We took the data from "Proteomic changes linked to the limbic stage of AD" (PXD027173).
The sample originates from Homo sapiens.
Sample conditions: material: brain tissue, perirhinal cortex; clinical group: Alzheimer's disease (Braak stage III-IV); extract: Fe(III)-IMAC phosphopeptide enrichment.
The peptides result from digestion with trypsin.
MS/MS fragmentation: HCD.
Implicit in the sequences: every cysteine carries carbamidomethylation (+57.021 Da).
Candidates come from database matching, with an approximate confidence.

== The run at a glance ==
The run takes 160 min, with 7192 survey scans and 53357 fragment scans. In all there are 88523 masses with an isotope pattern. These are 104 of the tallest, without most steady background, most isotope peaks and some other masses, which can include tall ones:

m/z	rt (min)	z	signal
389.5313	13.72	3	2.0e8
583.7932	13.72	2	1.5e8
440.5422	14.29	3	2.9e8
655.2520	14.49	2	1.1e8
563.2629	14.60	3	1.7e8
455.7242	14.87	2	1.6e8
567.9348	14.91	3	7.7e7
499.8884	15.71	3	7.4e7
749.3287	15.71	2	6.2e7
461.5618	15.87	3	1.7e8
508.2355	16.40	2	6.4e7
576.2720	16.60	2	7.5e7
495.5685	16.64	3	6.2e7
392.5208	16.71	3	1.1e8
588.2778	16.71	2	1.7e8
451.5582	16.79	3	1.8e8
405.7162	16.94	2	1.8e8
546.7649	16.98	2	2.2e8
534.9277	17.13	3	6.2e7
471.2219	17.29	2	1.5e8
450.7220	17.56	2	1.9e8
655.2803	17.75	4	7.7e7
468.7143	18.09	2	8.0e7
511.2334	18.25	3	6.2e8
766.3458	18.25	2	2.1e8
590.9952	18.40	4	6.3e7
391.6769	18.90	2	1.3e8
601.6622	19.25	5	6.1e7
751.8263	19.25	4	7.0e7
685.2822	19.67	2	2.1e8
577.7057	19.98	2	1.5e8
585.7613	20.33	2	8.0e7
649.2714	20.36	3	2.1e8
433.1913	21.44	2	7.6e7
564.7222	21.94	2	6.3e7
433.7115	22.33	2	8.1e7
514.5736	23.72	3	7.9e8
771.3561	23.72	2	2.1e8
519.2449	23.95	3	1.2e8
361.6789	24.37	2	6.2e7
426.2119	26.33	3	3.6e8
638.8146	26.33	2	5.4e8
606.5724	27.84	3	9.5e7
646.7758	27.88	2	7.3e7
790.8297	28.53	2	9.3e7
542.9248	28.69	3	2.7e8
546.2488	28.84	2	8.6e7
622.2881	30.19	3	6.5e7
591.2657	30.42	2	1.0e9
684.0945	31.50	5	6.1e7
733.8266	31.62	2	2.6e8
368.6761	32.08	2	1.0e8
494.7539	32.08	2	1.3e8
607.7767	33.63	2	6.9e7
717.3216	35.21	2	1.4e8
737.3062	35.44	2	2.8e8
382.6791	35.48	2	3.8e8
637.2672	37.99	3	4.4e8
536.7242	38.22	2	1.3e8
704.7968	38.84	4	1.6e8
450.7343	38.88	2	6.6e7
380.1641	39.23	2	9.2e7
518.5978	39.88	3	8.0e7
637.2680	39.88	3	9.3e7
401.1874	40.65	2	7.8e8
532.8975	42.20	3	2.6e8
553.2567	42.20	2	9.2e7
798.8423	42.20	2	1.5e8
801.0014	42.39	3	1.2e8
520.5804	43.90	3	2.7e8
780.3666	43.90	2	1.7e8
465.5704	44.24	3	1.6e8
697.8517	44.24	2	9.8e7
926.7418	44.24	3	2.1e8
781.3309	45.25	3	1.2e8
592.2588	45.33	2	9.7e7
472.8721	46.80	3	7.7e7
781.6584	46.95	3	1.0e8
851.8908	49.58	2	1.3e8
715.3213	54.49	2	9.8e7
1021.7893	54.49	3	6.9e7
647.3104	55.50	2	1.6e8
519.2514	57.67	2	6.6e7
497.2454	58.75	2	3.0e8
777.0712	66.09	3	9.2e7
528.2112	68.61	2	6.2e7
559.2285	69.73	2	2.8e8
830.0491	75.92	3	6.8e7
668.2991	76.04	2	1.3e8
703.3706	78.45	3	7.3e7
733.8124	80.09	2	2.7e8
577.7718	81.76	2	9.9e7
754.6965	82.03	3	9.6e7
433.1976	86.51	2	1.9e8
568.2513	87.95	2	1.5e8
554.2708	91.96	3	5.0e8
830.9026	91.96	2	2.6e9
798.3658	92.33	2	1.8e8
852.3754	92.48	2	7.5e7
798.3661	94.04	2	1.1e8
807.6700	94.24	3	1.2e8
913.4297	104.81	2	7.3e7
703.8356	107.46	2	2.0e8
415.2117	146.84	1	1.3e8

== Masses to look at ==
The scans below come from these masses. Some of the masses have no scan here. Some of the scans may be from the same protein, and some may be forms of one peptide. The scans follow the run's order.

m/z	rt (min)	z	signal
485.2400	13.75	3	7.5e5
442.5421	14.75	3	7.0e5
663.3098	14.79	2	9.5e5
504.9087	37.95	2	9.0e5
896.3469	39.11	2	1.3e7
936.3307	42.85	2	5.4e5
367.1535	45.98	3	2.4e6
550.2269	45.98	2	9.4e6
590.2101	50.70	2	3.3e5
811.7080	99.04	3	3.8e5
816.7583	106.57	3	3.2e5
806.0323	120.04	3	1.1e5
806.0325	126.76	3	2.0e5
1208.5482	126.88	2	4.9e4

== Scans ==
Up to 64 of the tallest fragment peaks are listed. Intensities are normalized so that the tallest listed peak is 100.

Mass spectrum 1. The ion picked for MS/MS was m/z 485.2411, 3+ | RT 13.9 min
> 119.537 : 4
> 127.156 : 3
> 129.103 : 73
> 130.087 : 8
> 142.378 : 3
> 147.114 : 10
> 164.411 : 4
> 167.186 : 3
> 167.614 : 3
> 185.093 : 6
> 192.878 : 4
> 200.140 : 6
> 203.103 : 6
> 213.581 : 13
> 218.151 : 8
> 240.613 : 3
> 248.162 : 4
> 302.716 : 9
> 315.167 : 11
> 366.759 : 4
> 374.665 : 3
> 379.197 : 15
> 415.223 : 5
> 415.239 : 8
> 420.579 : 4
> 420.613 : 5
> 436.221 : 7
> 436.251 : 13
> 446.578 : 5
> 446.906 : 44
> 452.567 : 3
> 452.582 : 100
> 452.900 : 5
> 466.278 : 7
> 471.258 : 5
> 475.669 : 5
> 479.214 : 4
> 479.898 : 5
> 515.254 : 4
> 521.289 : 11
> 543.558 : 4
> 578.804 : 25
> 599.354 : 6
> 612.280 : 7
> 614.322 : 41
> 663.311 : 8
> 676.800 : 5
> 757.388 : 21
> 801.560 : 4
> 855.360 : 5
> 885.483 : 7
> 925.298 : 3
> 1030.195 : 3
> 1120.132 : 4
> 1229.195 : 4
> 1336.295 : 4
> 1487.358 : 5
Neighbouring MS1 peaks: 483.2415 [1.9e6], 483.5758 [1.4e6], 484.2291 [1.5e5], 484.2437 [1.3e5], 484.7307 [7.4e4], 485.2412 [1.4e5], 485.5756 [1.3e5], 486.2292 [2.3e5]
Top hit: KADGVKPQTNS[+79.9663]TK
Match confidence: 0.55
Other contenders: KADGVKPQT[+79.9663]NSTK - 0.45
Ions assigned (first sequence): y1-H2O (129.103), y1-NH3 (130.087), y1 (147.114), b2 (200.140), y2 (248.162), b3 (315.167), y7-H3PO4²⁺ (379.197), p-H3PO4³⁺ (452.582), b5 (471.258), y10-H3PO4²⁺ (521.289), y11-H3PO4²⁺ (578.804), b6 (599.354), y12-H3PO4²⁺ (614.322), y12²⁺ (663.311), y7-H3PO4 (757.388), y7 (855.360), y8-H3PO4 (885.483)

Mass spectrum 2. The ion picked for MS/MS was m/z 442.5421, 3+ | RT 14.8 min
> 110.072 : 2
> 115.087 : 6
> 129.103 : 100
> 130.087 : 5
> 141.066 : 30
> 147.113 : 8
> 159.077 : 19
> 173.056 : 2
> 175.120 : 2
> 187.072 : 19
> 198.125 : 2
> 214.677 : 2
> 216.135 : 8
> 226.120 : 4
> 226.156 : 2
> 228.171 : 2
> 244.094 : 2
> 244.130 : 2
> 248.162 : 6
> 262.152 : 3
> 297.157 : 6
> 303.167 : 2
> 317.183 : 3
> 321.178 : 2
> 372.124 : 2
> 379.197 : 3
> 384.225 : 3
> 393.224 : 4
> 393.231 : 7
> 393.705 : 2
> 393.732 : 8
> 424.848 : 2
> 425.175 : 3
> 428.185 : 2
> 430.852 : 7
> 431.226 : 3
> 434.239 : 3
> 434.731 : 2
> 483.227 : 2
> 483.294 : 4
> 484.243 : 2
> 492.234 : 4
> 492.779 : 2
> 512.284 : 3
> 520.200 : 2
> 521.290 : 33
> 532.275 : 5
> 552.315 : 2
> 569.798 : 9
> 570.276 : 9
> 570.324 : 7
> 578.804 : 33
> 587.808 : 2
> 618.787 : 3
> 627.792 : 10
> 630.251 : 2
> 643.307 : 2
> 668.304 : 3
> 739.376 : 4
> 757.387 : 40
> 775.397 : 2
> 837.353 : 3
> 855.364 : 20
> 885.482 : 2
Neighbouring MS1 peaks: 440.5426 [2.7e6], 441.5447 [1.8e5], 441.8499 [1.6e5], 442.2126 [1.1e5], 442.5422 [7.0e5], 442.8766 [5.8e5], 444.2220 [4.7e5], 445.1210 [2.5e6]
Top hit: ADGVKPQTNS[+79.9663]TK
Match confidence: 0.85
Other contenders: ADGVKPQT[+79.9663]NSTK - 0.10
Ions assigned (first sequence): y1-H2O (129.103), y1-NH3 (130.087), y1 (147.113), a2 (159.077), int. DG (173.056), b2 (187.072), int. PQ-CO (198.125), int. PQ (226.120), int. KP (226.156), int. VK (228.171), b3 (244.094), y2 (248.162), y3-H3PO4 (317.183), y7-H3PO4²⁺ (379.197), y7²⁺ (428.185), y4-H3PO4 (431.226), y8-H2O²⁺ (483.227), y8²⁺ (492.234), y9-H3PO4²⁺ (492.779), y10-H3PO4²⁺ (521.290), y5-H3PO4 (532.275), y10²⁺ (570.276), y11-H3PO4²⁺ (578.804), y11-H2O²⁺ (618.787), y11²⁺ (627.792), y5 (630.251), y7-H3PO4 (757.387), y7-H2O (837.353), y7 (855.364), y8-H3PO4 (885.482)

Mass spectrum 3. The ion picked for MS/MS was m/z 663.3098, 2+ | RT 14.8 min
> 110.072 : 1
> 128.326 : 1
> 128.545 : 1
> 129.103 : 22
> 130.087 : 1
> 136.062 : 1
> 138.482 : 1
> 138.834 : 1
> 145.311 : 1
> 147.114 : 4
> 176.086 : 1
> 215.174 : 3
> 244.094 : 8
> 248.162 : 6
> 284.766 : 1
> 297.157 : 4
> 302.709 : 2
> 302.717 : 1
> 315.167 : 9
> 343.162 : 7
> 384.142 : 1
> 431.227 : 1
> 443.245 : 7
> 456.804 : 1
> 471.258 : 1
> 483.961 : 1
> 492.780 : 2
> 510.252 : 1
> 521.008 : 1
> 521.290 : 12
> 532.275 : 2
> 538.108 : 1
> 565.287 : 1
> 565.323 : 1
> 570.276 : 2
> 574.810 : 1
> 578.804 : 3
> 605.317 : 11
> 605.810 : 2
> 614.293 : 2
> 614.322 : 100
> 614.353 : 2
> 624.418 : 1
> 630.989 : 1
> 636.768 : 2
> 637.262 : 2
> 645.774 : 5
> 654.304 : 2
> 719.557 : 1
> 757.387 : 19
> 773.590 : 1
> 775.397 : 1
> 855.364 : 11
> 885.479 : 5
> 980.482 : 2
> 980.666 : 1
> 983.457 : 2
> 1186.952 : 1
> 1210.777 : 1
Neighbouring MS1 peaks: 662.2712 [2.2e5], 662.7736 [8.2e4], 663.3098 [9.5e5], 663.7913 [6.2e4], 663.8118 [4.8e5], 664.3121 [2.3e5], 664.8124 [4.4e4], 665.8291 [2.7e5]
Same neutral mass as scan 2, in a different charge state and at about the same time. The peaks in common include scan 2's b3, y1, y2, y7 and y10²⁺.
Top hit: ADGVKPQTNS[+79.9663]TK
Match confidence: 0.85
Other contenders: ADGVKPQT[+79.9663]NSTK - 0.15
Ions assigned (first sequence): y1-H2O (129.103), y1-NH3 (130.087), y1 (147.114), b3 (244.094), y2 (248.162), a4 (315.167), b4 (343.162), y4-H3PO4 (431.227), y8-H3PO4²⁺ (443.245), b5 (471.258), y9-H3PO4²⁺ (492.780), y10-H3PO4²⁺ (521.290), y5-H3PO4 (532.275), y10²⁺ (570.276), y11-H3PO4²⁺ (578.804), p-H3PO4²⁺ (614.322), p-H2O²⁺ (654.304), y7-H3PO4 (757.387), y7 (855.364), y8-H3PO4 (885.479), b10-H3PO4 (980.482), y8 (983.457)

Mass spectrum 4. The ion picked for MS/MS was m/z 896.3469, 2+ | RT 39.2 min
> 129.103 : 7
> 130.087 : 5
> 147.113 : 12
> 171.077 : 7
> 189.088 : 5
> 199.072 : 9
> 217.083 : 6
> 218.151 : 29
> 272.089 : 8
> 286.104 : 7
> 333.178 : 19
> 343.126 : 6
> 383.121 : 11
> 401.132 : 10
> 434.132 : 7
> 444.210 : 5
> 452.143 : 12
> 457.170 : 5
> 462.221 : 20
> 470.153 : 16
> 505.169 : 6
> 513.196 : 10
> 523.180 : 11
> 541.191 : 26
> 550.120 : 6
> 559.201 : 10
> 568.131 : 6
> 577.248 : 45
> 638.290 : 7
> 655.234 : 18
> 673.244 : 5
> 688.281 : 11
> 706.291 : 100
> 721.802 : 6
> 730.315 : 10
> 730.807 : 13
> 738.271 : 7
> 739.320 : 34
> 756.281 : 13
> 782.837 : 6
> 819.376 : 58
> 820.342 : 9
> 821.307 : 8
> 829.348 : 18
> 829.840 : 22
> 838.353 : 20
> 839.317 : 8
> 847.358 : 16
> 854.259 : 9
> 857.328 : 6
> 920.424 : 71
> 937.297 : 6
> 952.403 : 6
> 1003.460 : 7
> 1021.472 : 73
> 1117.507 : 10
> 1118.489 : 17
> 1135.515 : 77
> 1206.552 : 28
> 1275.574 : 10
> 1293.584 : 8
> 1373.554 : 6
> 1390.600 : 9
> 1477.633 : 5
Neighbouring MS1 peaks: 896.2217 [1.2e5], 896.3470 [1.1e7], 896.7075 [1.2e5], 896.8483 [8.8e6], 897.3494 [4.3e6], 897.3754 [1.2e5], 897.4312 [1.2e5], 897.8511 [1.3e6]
Top hit: ESS[+79.9663]DSANTTIEDEDAK
Match confidence: 0.60
Other contenders: ESSDS[+79.9663]ANTTIEDEDAK - 0.35
Ions assigned (first sequence): y1-H2O (129.103), y1-NH3 (130.087), y1 (147.113), a2 (189.088), b2-H2O (199.072), b2 (217.083), y2 (218.151), b3-H3PO4 (286.104), y3 (333.178), b4-H3PO4 (401.132), y4-H2O (444.210), y4 (462.221), b6-H3PO4 (559.201), b5-H2O (568.131), y5 (577.248), y12-H2O²⁺ (638.290), b7-H3PO4 (673.244), y6-H2O (688.281), y6 (706.291), y14-H3PO4²⁺ (739.320), y15-H3PO4²⁺ (782.837), y7 (819.376), p-H3PO4²⁺ (847.358), b8-H2O (854.259), y8 (920.424), y9-H2O (1003.460), y9 (1021.472), y10-H2O (1117.507), y10-NH3 (1118.489), y10 (1135.515), y11 (1206.552), y12-H2O (1275.574), y12 (1293.584), y13-H2O (1390.600), y14-H3PO4 (1477.633)

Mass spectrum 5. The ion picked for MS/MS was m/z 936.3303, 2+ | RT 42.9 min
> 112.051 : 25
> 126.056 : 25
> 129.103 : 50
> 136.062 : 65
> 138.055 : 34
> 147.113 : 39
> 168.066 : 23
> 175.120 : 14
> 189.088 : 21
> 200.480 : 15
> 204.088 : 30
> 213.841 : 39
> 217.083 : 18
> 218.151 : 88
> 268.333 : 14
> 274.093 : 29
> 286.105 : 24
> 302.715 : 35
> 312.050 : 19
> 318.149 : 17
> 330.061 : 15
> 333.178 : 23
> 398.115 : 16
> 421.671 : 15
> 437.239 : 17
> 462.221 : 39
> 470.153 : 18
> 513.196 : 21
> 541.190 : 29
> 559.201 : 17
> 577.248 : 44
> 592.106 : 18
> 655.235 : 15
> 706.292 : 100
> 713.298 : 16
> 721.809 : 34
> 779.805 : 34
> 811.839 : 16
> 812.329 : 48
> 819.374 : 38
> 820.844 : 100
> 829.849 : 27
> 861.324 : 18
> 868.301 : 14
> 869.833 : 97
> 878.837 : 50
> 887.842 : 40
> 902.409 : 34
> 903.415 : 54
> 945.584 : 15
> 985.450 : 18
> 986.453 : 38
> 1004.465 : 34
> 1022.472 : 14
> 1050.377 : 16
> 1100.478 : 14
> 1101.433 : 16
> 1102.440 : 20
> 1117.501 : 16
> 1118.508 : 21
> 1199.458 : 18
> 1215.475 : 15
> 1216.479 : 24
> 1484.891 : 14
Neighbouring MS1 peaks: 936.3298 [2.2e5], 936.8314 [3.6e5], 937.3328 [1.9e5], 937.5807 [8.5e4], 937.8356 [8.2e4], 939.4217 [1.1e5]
Top hit: ESS[+79.9663]DSANTT[+79.9663]IEDEDAK
Match confidence: 0.30
Other contenders: ESSDS[+79.9663]ANTT[+79.9663]IEDEDAK - 0.30; ESS[+79.9663]DSANT[+79.9663]TIEDEDAK - 0.15; ESSDS[+79.9663]ANT[+79.9663]TIEDEDAK - 0.15
Ions assigned (first sequence): y1-H2O (129.103), y1 (147.113), a2 (189.088), b2 (217.083), y2 (218.151), b3-H3PO4 (286.105), y3 (333.178), y4 (462.221), b6-H3PO4 (559.201), y5 (577.248), y6 (706.292), y7 (819.374), y8-H3PO4 (902.409), y9 (1101.433), y9 iso1 (1102.440), y10-H3PO4 (1117.501), y10-H3PO4 iso1 (1118.508), y10 (1215.475)

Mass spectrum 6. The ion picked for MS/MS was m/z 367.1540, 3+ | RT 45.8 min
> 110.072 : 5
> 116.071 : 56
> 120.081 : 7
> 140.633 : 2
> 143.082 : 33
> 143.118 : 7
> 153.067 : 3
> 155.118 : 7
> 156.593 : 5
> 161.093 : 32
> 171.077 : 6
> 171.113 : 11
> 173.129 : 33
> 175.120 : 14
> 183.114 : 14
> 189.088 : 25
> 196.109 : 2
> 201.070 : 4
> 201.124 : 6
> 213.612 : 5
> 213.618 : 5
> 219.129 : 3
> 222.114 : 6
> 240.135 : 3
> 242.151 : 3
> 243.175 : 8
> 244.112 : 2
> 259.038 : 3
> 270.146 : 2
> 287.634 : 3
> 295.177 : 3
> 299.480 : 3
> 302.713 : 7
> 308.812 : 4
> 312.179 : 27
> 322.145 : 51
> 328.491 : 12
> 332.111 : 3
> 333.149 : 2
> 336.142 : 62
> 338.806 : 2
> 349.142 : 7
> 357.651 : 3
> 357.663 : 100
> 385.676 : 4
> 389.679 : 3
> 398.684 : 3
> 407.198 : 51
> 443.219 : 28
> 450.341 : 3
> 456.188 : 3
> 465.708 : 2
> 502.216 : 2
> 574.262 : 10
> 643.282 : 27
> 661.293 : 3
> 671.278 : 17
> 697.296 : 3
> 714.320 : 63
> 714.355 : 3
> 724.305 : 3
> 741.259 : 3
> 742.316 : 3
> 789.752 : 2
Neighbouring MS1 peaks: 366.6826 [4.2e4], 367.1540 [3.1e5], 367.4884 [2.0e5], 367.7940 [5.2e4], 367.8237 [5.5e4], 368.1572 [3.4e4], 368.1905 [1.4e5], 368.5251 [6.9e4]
Top hit: STVAS[+79.9663]MMHR
Match confidence: 0.99
Ions assigned: Imm-H (110.072), int. VA-CO (143.118), y2²⁺ (156.593), a2 (161.093), b2-H2O (171.077), int. VA (171.113), int. TV-CO (173.129), y1 (175.120), int. TV-H2O (183.114), b2 (189.088), int. TV (201.124), y3²⁺ (222.114), b3-H2O (270.146), y4²⁺ (287.634), y2 (312.179), y5-H3PO4²⁺ (322.145), y6-H3PO4²⁺ (357.663), y7-H3PO4²⁺ (407.198), y3 (443.219), y7²⁺ (456.188), y4 (574.262), y5-H3PO4 (643.282), y6-H3PO4 (714.320), y5 (741.259)

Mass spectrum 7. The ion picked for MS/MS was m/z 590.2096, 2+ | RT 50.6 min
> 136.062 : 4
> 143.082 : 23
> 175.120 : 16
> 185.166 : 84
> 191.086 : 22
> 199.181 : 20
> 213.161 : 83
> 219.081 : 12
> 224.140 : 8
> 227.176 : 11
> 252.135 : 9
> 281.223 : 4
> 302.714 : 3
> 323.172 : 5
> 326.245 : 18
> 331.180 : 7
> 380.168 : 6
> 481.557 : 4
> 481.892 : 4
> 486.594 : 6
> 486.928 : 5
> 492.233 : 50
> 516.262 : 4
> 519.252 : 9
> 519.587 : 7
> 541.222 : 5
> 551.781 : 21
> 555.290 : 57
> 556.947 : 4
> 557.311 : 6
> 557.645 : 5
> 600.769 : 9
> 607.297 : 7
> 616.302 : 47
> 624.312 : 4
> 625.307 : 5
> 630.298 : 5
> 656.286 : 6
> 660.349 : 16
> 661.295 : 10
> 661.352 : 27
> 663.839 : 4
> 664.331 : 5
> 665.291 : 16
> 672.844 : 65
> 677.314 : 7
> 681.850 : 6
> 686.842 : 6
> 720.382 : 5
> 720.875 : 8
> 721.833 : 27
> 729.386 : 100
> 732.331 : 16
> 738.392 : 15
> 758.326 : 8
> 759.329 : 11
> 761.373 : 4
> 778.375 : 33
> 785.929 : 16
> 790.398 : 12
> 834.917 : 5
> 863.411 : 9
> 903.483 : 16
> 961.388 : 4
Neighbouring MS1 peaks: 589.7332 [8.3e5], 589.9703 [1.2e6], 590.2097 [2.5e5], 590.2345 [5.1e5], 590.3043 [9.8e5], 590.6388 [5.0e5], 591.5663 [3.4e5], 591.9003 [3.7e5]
Top hit: S[+79.9663]T[+79.9663]VASMMHR
Match confidence: 0.90
Ions assigned: y1 (175.120), p-H3PO4²⁺ (541.222), y5 (661.295), y6 (732.331)

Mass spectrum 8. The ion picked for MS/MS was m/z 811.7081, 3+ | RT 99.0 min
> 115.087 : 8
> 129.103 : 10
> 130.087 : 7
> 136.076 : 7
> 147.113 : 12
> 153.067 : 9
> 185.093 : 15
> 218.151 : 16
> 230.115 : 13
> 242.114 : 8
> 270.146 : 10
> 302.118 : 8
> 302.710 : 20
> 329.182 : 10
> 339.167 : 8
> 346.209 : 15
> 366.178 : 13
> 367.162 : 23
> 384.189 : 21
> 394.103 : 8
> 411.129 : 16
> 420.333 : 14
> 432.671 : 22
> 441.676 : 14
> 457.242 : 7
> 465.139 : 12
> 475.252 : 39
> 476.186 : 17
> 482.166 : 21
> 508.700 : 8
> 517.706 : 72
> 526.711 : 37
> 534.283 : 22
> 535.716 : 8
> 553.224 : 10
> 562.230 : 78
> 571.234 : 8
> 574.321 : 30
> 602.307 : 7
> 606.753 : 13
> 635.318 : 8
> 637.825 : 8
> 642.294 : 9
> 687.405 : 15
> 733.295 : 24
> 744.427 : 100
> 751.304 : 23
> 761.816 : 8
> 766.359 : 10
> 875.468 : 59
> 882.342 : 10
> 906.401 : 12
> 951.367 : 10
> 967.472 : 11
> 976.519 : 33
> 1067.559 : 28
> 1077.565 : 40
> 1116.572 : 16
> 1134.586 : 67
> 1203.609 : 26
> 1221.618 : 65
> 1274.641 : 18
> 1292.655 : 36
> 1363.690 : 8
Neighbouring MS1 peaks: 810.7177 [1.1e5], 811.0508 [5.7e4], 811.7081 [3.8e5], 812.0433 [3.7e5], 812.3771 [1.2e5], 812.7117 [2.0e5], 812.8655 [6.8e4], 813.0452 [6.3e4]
Top hit: QTT[+79.9663]APATMSTAASGTTMGLVEQAK
Match confidence: 0.65
Other contenders: QT[+79.9663]TAPATMSTAASGTTMGLVEQAK - 0.30
Ions assigned (first sequence): y1-H2O (129.103), y1-NH3 (130.087), y1 (147.113), y2 (218.151), b2 (230.115), int. PAT (270.146), y3-NH3 (329.182), y3 (346.209), b4-H3PO4 (384.189), b3-NH3 (394.103), b3 (411.129), y4-H2O (457.242), b4-NH3 (465.139), y4 (475.252), b4 (482.166), y5 (574.321), y12-H2O²⁺ (602.307), y13-H2O²⁺ (637.825), y6 (687.405), b7-H2O (733.295), y7 (744.427), b7 (751.304), y8 (875.468), b8 (882.342), b9-H2O (951.367), y20-H2O²⁺ (967.472), y9 (976.519), y10 (1077.565), y11-H2O (1116.572), y11 (1134.586), y12-H2O (1203.609), y12 (1221.618), y13-H2O (1274.641), y13 (1292.655), y14 (1363.690)

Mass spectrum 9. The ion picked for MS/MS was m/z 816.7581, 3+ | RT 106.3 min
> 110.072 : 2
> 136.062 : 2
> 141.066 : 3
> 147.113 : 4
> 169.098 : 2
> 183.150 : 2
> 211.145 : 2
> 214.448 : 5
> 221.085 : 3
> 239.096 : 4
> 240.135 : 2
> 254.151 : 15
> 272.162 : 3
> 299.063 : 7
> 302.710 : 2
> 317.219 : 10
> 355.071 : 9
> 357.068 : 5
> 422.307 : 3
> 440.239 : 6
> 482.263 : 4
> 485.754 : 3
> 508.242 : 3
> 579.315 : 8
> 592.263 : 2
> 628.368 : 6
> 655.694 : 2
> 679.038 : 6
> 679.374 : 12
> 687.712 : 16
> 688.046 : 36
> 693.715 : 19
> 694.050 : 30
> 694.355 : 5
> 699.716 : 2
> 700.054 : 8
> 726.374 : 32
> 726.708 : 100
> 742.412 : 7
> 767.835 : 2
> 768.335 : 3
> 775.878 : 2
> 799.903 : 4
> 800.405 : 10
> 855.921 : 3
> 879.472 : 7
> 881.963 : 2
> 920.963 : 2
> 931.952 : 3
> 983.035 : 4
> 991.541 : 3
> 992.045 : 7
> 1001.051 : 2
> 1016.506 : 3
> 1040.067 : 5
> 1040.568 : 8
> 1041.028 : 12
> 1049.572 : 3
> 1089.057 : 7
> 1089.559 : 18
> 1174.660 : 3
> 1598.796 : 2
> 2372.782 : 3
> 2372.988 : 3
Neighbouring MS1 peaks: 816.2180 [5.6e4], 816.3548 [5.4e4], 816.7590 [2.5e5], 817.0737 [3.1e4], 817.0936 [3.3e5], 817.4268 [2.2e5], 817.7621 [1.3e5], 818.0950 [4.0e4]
Top hit: GTLPPAALEPQTT[+79.9663]VIHNPVDGIK
Match confidence: 0.65
Other contenders: GTLPPAALEPQT[+79.9663]TVIHNPVDGIK - 0.20
Ions assigned (first sequence): Imm-H (110.072), b2-H2O (141.066), y1 (147.113), b3-H2O (254.151), b3 (272.162), y3 (317.219), y8²⁺ (440.239), y6 (628.368), y20³⁺ (726.374), y7 (742.412), y14²⁺ (799.903), y8 (879.472), y16²⁺ (920.963), y19-H3PO4²⁺ (991.541), y19-H3PO4²⁺ iso1 (992.045), y20-H3PO4²⁺ (1040.067), y20-H3PO4²⁺ iso1 (1040.568), y20²⁺ (1089.057), y11-H3PO4 (1174.660), y14 (1598.796)

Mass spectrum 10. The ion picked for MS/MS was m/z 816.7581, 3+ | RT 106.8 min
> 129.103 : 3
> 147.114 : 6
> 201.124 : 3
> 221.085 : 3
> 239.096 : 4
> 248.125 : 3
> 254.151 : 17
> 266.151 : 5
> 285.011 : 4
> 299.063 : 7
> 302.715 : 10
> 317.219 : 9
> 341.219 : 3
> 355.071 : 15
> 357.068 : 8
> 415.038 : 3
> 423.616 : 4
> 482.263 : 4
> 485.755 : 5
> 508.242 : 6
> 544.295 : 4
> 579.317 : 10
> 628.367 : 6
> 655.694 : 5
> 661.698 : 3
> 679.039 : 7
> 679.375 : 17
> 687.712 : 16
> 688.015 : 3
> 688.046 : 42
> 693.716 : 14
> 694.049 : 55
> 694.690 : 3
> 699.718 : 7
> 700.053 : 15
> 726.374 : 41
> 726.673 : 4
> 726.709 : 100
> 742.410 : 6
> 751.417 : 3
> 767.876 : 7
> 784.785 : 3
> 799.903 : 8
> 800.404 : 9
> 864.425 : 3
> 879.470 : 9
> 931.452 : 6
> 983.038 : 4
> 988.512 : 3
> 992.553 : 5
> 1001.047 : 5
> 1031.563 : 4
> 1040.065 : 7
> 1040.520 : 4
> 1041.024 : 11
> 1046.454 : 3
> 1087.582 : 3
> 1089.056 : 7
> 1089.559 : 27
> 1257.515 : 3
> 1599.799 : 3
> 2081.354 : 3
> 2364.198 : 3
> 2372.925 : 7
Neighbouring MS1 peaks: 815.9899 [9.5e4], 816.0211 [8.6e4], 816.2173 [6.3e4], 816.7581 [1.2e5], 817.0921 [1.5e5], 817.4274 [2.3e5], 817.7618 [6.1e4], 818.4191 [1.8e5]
Top hit: GTLPPAALEPQTT[+79.9663]VIHNPVDGIK
Match confidence: 0.50
Other contenders: GTLPPAALEPQT[+79.9663]TVIHNPVDGIK - 0.40
Ions assigned (first sequence): y1-H2O (129.103), y1 (147.114), b3-H2O (254.151), y3 (317.219), y6 (628.367), y20³⁺ (726.374), y20³⁺ iso1 (726.709), y7 (742.410), y14²⁺ (799.903), y14²⁺ iso1 (800.404), y15²⁺ (864.425), y8 (879.470), y9 (992.553), y20-H3PO4²⁺ (1040.065), y19²⁺ (1040.520), y20²⁺ (1089.056)

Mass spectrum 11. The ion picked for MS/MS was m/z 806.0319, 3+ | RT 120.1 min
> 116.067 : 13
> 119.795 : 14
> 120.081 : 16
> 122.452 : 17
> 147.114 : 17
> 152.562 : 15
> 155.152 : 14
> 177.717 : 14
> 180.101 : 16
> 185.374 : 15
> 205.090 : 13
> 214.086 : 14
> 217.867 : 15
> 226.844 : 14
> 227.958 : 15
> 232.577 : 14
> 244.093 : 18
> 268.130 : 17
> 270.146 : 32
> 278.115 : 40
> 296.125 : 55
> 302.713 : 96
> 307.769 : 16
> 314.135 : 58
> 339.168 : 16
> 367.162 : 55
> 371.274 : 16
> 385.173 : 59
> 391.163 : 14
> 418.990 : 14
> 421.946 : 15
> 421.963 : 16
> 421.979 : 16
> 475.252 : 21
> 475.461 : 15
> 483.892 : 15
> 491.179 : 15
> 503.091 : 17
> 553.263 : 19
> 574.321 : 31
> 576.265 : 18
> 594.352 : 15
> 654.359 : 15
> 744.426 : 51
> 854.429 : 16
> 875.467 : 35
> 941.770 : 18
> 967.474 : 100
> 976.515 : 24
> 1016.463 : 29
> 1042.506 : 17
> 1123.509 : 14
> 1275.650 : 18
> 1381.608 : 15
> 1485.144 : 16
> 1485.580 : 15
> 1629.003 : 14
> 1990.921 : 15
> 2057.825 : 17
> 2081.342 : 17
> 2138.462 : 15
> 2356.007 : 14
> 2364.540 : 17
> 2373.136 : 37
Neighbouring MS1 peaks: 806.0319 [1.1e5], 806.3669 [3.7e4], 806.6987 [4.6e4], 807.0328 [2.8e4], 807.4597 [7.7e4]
Top hit: [-17.0265]-QTTAPATMSTAAS[+79.9663]GTTMGLVEQAK
Match confidence: 0.40
Other contenders: [-17.0265]-QTTAPATMS[+79.9663]TAASGTTMGLVEQAK - 0.15; [-17.0265]-QTTAPATMSTAASGT[+79.9663]TMGLVEQAK - 0.10; [-17.0265]-QTTAPATMST[+79.9663]AASGTTMGLVEQAK - 0.10
Ions assigned (first sequence): y1 (147.114), int. TAP (270.146), b3-H2O (296.125), b3 (314.135), b4-H2O (367.162), b4 (385.173), int. ATMS (391.163), y4 (475.252), b6 (553.263), y5 (574.321), y7 (744.426), y8 (875.467), y20-H3PO4²⁺ (967.474), y9 (976.515), y20²⁺ (1016.463)

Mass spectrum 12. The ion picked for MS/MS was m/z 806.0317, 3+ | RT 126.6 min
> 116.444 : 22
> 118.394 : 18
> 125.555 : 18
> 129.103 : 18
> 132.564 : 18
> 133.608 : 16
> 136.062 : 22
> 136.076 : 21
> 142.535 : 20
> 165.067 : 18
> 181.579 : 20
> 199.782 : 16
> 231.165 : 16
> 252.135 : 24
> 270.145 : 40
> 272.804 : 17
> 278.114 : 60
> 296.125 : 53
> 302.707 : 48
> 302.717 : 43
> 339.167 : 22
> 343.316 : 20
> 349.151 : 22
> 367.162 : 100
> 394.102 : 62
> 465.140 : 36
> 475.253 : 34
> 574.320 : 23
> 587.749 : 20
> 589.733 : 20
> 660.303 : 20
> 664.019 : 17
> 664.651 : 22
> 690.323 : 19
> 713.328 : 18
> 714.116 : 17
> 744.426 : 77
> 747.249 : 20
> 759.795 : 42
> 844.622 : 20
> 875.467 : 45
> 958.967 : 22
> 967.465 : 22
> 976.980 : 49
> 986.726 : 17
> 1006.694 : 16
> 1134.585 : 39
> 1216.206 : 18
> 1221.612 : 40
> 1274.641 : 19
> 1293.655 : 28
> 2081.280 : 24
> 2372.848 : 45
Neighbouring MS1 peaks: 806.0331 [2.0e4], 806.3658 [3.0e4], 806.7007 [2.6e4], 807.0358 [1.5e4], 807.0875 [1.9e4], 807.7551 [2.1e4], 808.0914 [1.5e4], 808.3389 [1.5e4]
Top hit: [-17.0265]-QT[+79.9663]TAPATMSTAASGTTMGLVEQAK
Match confidence: 0.75
Other contenders: [-17.0265]-QTT[+79.9663]APATMSTAASGTTMGLVEQAK - 0.10
Ions assigned (first sequence): y1-H2O (129.103), int. TAP-H2O (252.135), int. TAP (270.145), b3-H3PO4 (296.125), b4-H3PO4 (367.162), b3 (394.102), b4 (465.140), y4 (475.253), y5 (574.320), y7 (744.426), y8 (875.467), y20-H2O²⁺ (967.465), y11 (1134.585), y12 (1221.612), y13-H2O (1274.641)

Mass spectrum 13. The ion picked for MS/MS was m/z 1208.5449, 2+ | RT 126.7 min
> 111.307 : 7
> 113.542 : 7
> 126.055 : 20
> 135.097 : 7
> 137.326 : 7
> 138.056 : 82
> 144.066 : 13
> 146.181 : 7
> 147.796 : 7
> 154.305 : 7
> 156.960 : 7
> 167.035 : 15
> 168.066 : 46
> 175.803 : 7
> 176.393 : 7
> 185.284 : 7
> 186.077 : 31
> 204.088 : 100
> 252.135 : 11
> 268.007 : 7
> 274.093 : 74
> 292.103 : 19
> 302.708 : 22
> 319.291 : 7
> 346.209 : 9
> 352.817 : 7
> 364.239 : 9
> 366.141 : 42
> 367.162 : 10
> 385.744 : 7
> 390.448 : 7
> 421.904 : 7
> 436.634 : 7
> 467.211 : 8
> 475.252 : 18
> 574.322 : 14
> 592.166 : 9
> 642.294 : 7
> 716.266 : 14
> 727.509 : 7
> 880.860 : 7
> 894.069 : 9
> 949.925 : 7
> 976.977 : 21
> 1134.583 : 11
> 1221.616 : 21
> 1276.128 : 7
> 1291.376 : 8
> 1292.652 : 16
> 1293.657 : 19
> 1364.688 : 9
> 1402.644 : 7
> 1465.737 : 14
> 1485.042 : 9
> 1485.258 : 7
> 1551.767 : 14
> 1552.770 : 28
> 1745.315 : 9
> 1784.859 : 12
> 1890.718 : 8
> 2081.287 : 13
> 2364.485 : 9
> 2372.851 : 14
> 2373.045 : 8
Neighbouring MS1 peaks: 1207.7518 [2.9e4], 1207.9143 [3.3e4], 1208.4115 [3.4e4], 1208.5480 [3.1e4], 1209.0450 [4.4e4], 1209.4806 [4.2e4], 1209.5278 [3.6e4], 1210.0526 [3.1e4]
Top hit: [-17.0265]-QTT[+79.9663]APATMSTAASGTTMGLVEQAK
Match confidence: 0.75
Other contenders: [-17.0265]-QT[+79.9663]TAPATMSTAASGTTMGLVEQAK - 0.10
Ions assigned (first sequence): y3 (346.209), b4-H3PO4 (367.162), y4 (475.252), y5 (574.322), b7-H2O (716.266), y11 (1134.583), y12 (1221.616), y13 (1292.652), y13 iso1 (1293.657), y16 (1551.767)

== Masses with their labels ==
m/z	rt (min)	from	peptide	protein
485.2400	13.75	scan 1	KADGVKPQTNS[+79.9663]TK (site uncertain)	CAMK2B
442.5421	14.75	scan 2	ADGVKPQTNS[+79.9663]TK (site uncertain)	CAMK2B
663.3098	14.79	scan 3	ADGVKPQTNS[+79.9663]TK (site uncertain)	CAMK2B
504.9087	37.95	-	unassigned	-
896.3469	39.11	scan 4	ESS[+79.9663]DSANTTIEDEDAK (site uncertain)	CAMK2B
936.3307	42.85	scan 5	ESS[+79.9663]DSANTT[+79.9663]IEDEDAK (site uncertain)	CAMK2B
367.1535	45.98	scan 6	STVAS[+79.9663]MMHR	CAMK2B (or a close relative)
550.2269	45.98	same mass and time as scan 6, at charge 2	STVAS[+79.9663]MMHR	CAMK2B (or a close relative)
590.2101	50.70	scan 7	S[+79.9663]T[+79.9663]VASMMHR	CAMK2B (or a close relative)
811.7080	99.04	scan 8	QTT[+79.9663]APATMSTAASGTTMGLVEQAK (site uncertain)	CAMK2B
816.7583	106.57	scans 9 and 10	GTLPPAALEPQTT[+79.9663]VIHNPVDGIK (site uncertain)	CAMK2B
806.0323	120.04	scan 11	[-17.0265]-QTTAPATMSTAAS[+79.9663]GTTMGLVEQAK (only a guess)	CAMK2B, if the peptide is right
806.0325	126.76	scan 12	[-17.0265]-QT[+79.9663]TAPATMSTAASGTTMGLVEQAK (site uncertain)	CAMK2B
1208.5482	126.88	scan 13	[-17.0265]-QTT[+79.9663]APATMSTAASGTTMGLVEQAK (site uncertain)	CAMK2B

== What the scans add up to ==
- Scans 1, 2, 3, 4, 5, 6, 7, 8, 9, 10, 12 and 13: 6 peptides of Calcium/calmodulin-dependent protein kinase type II subunit beta (CAMK2B, Q13554). These scans cover residues 276-284, 319-342, 348-360 and 370-408 of its 666 residues. 1 of the peptides could also come from a close relative. Scan 11 may belong here too.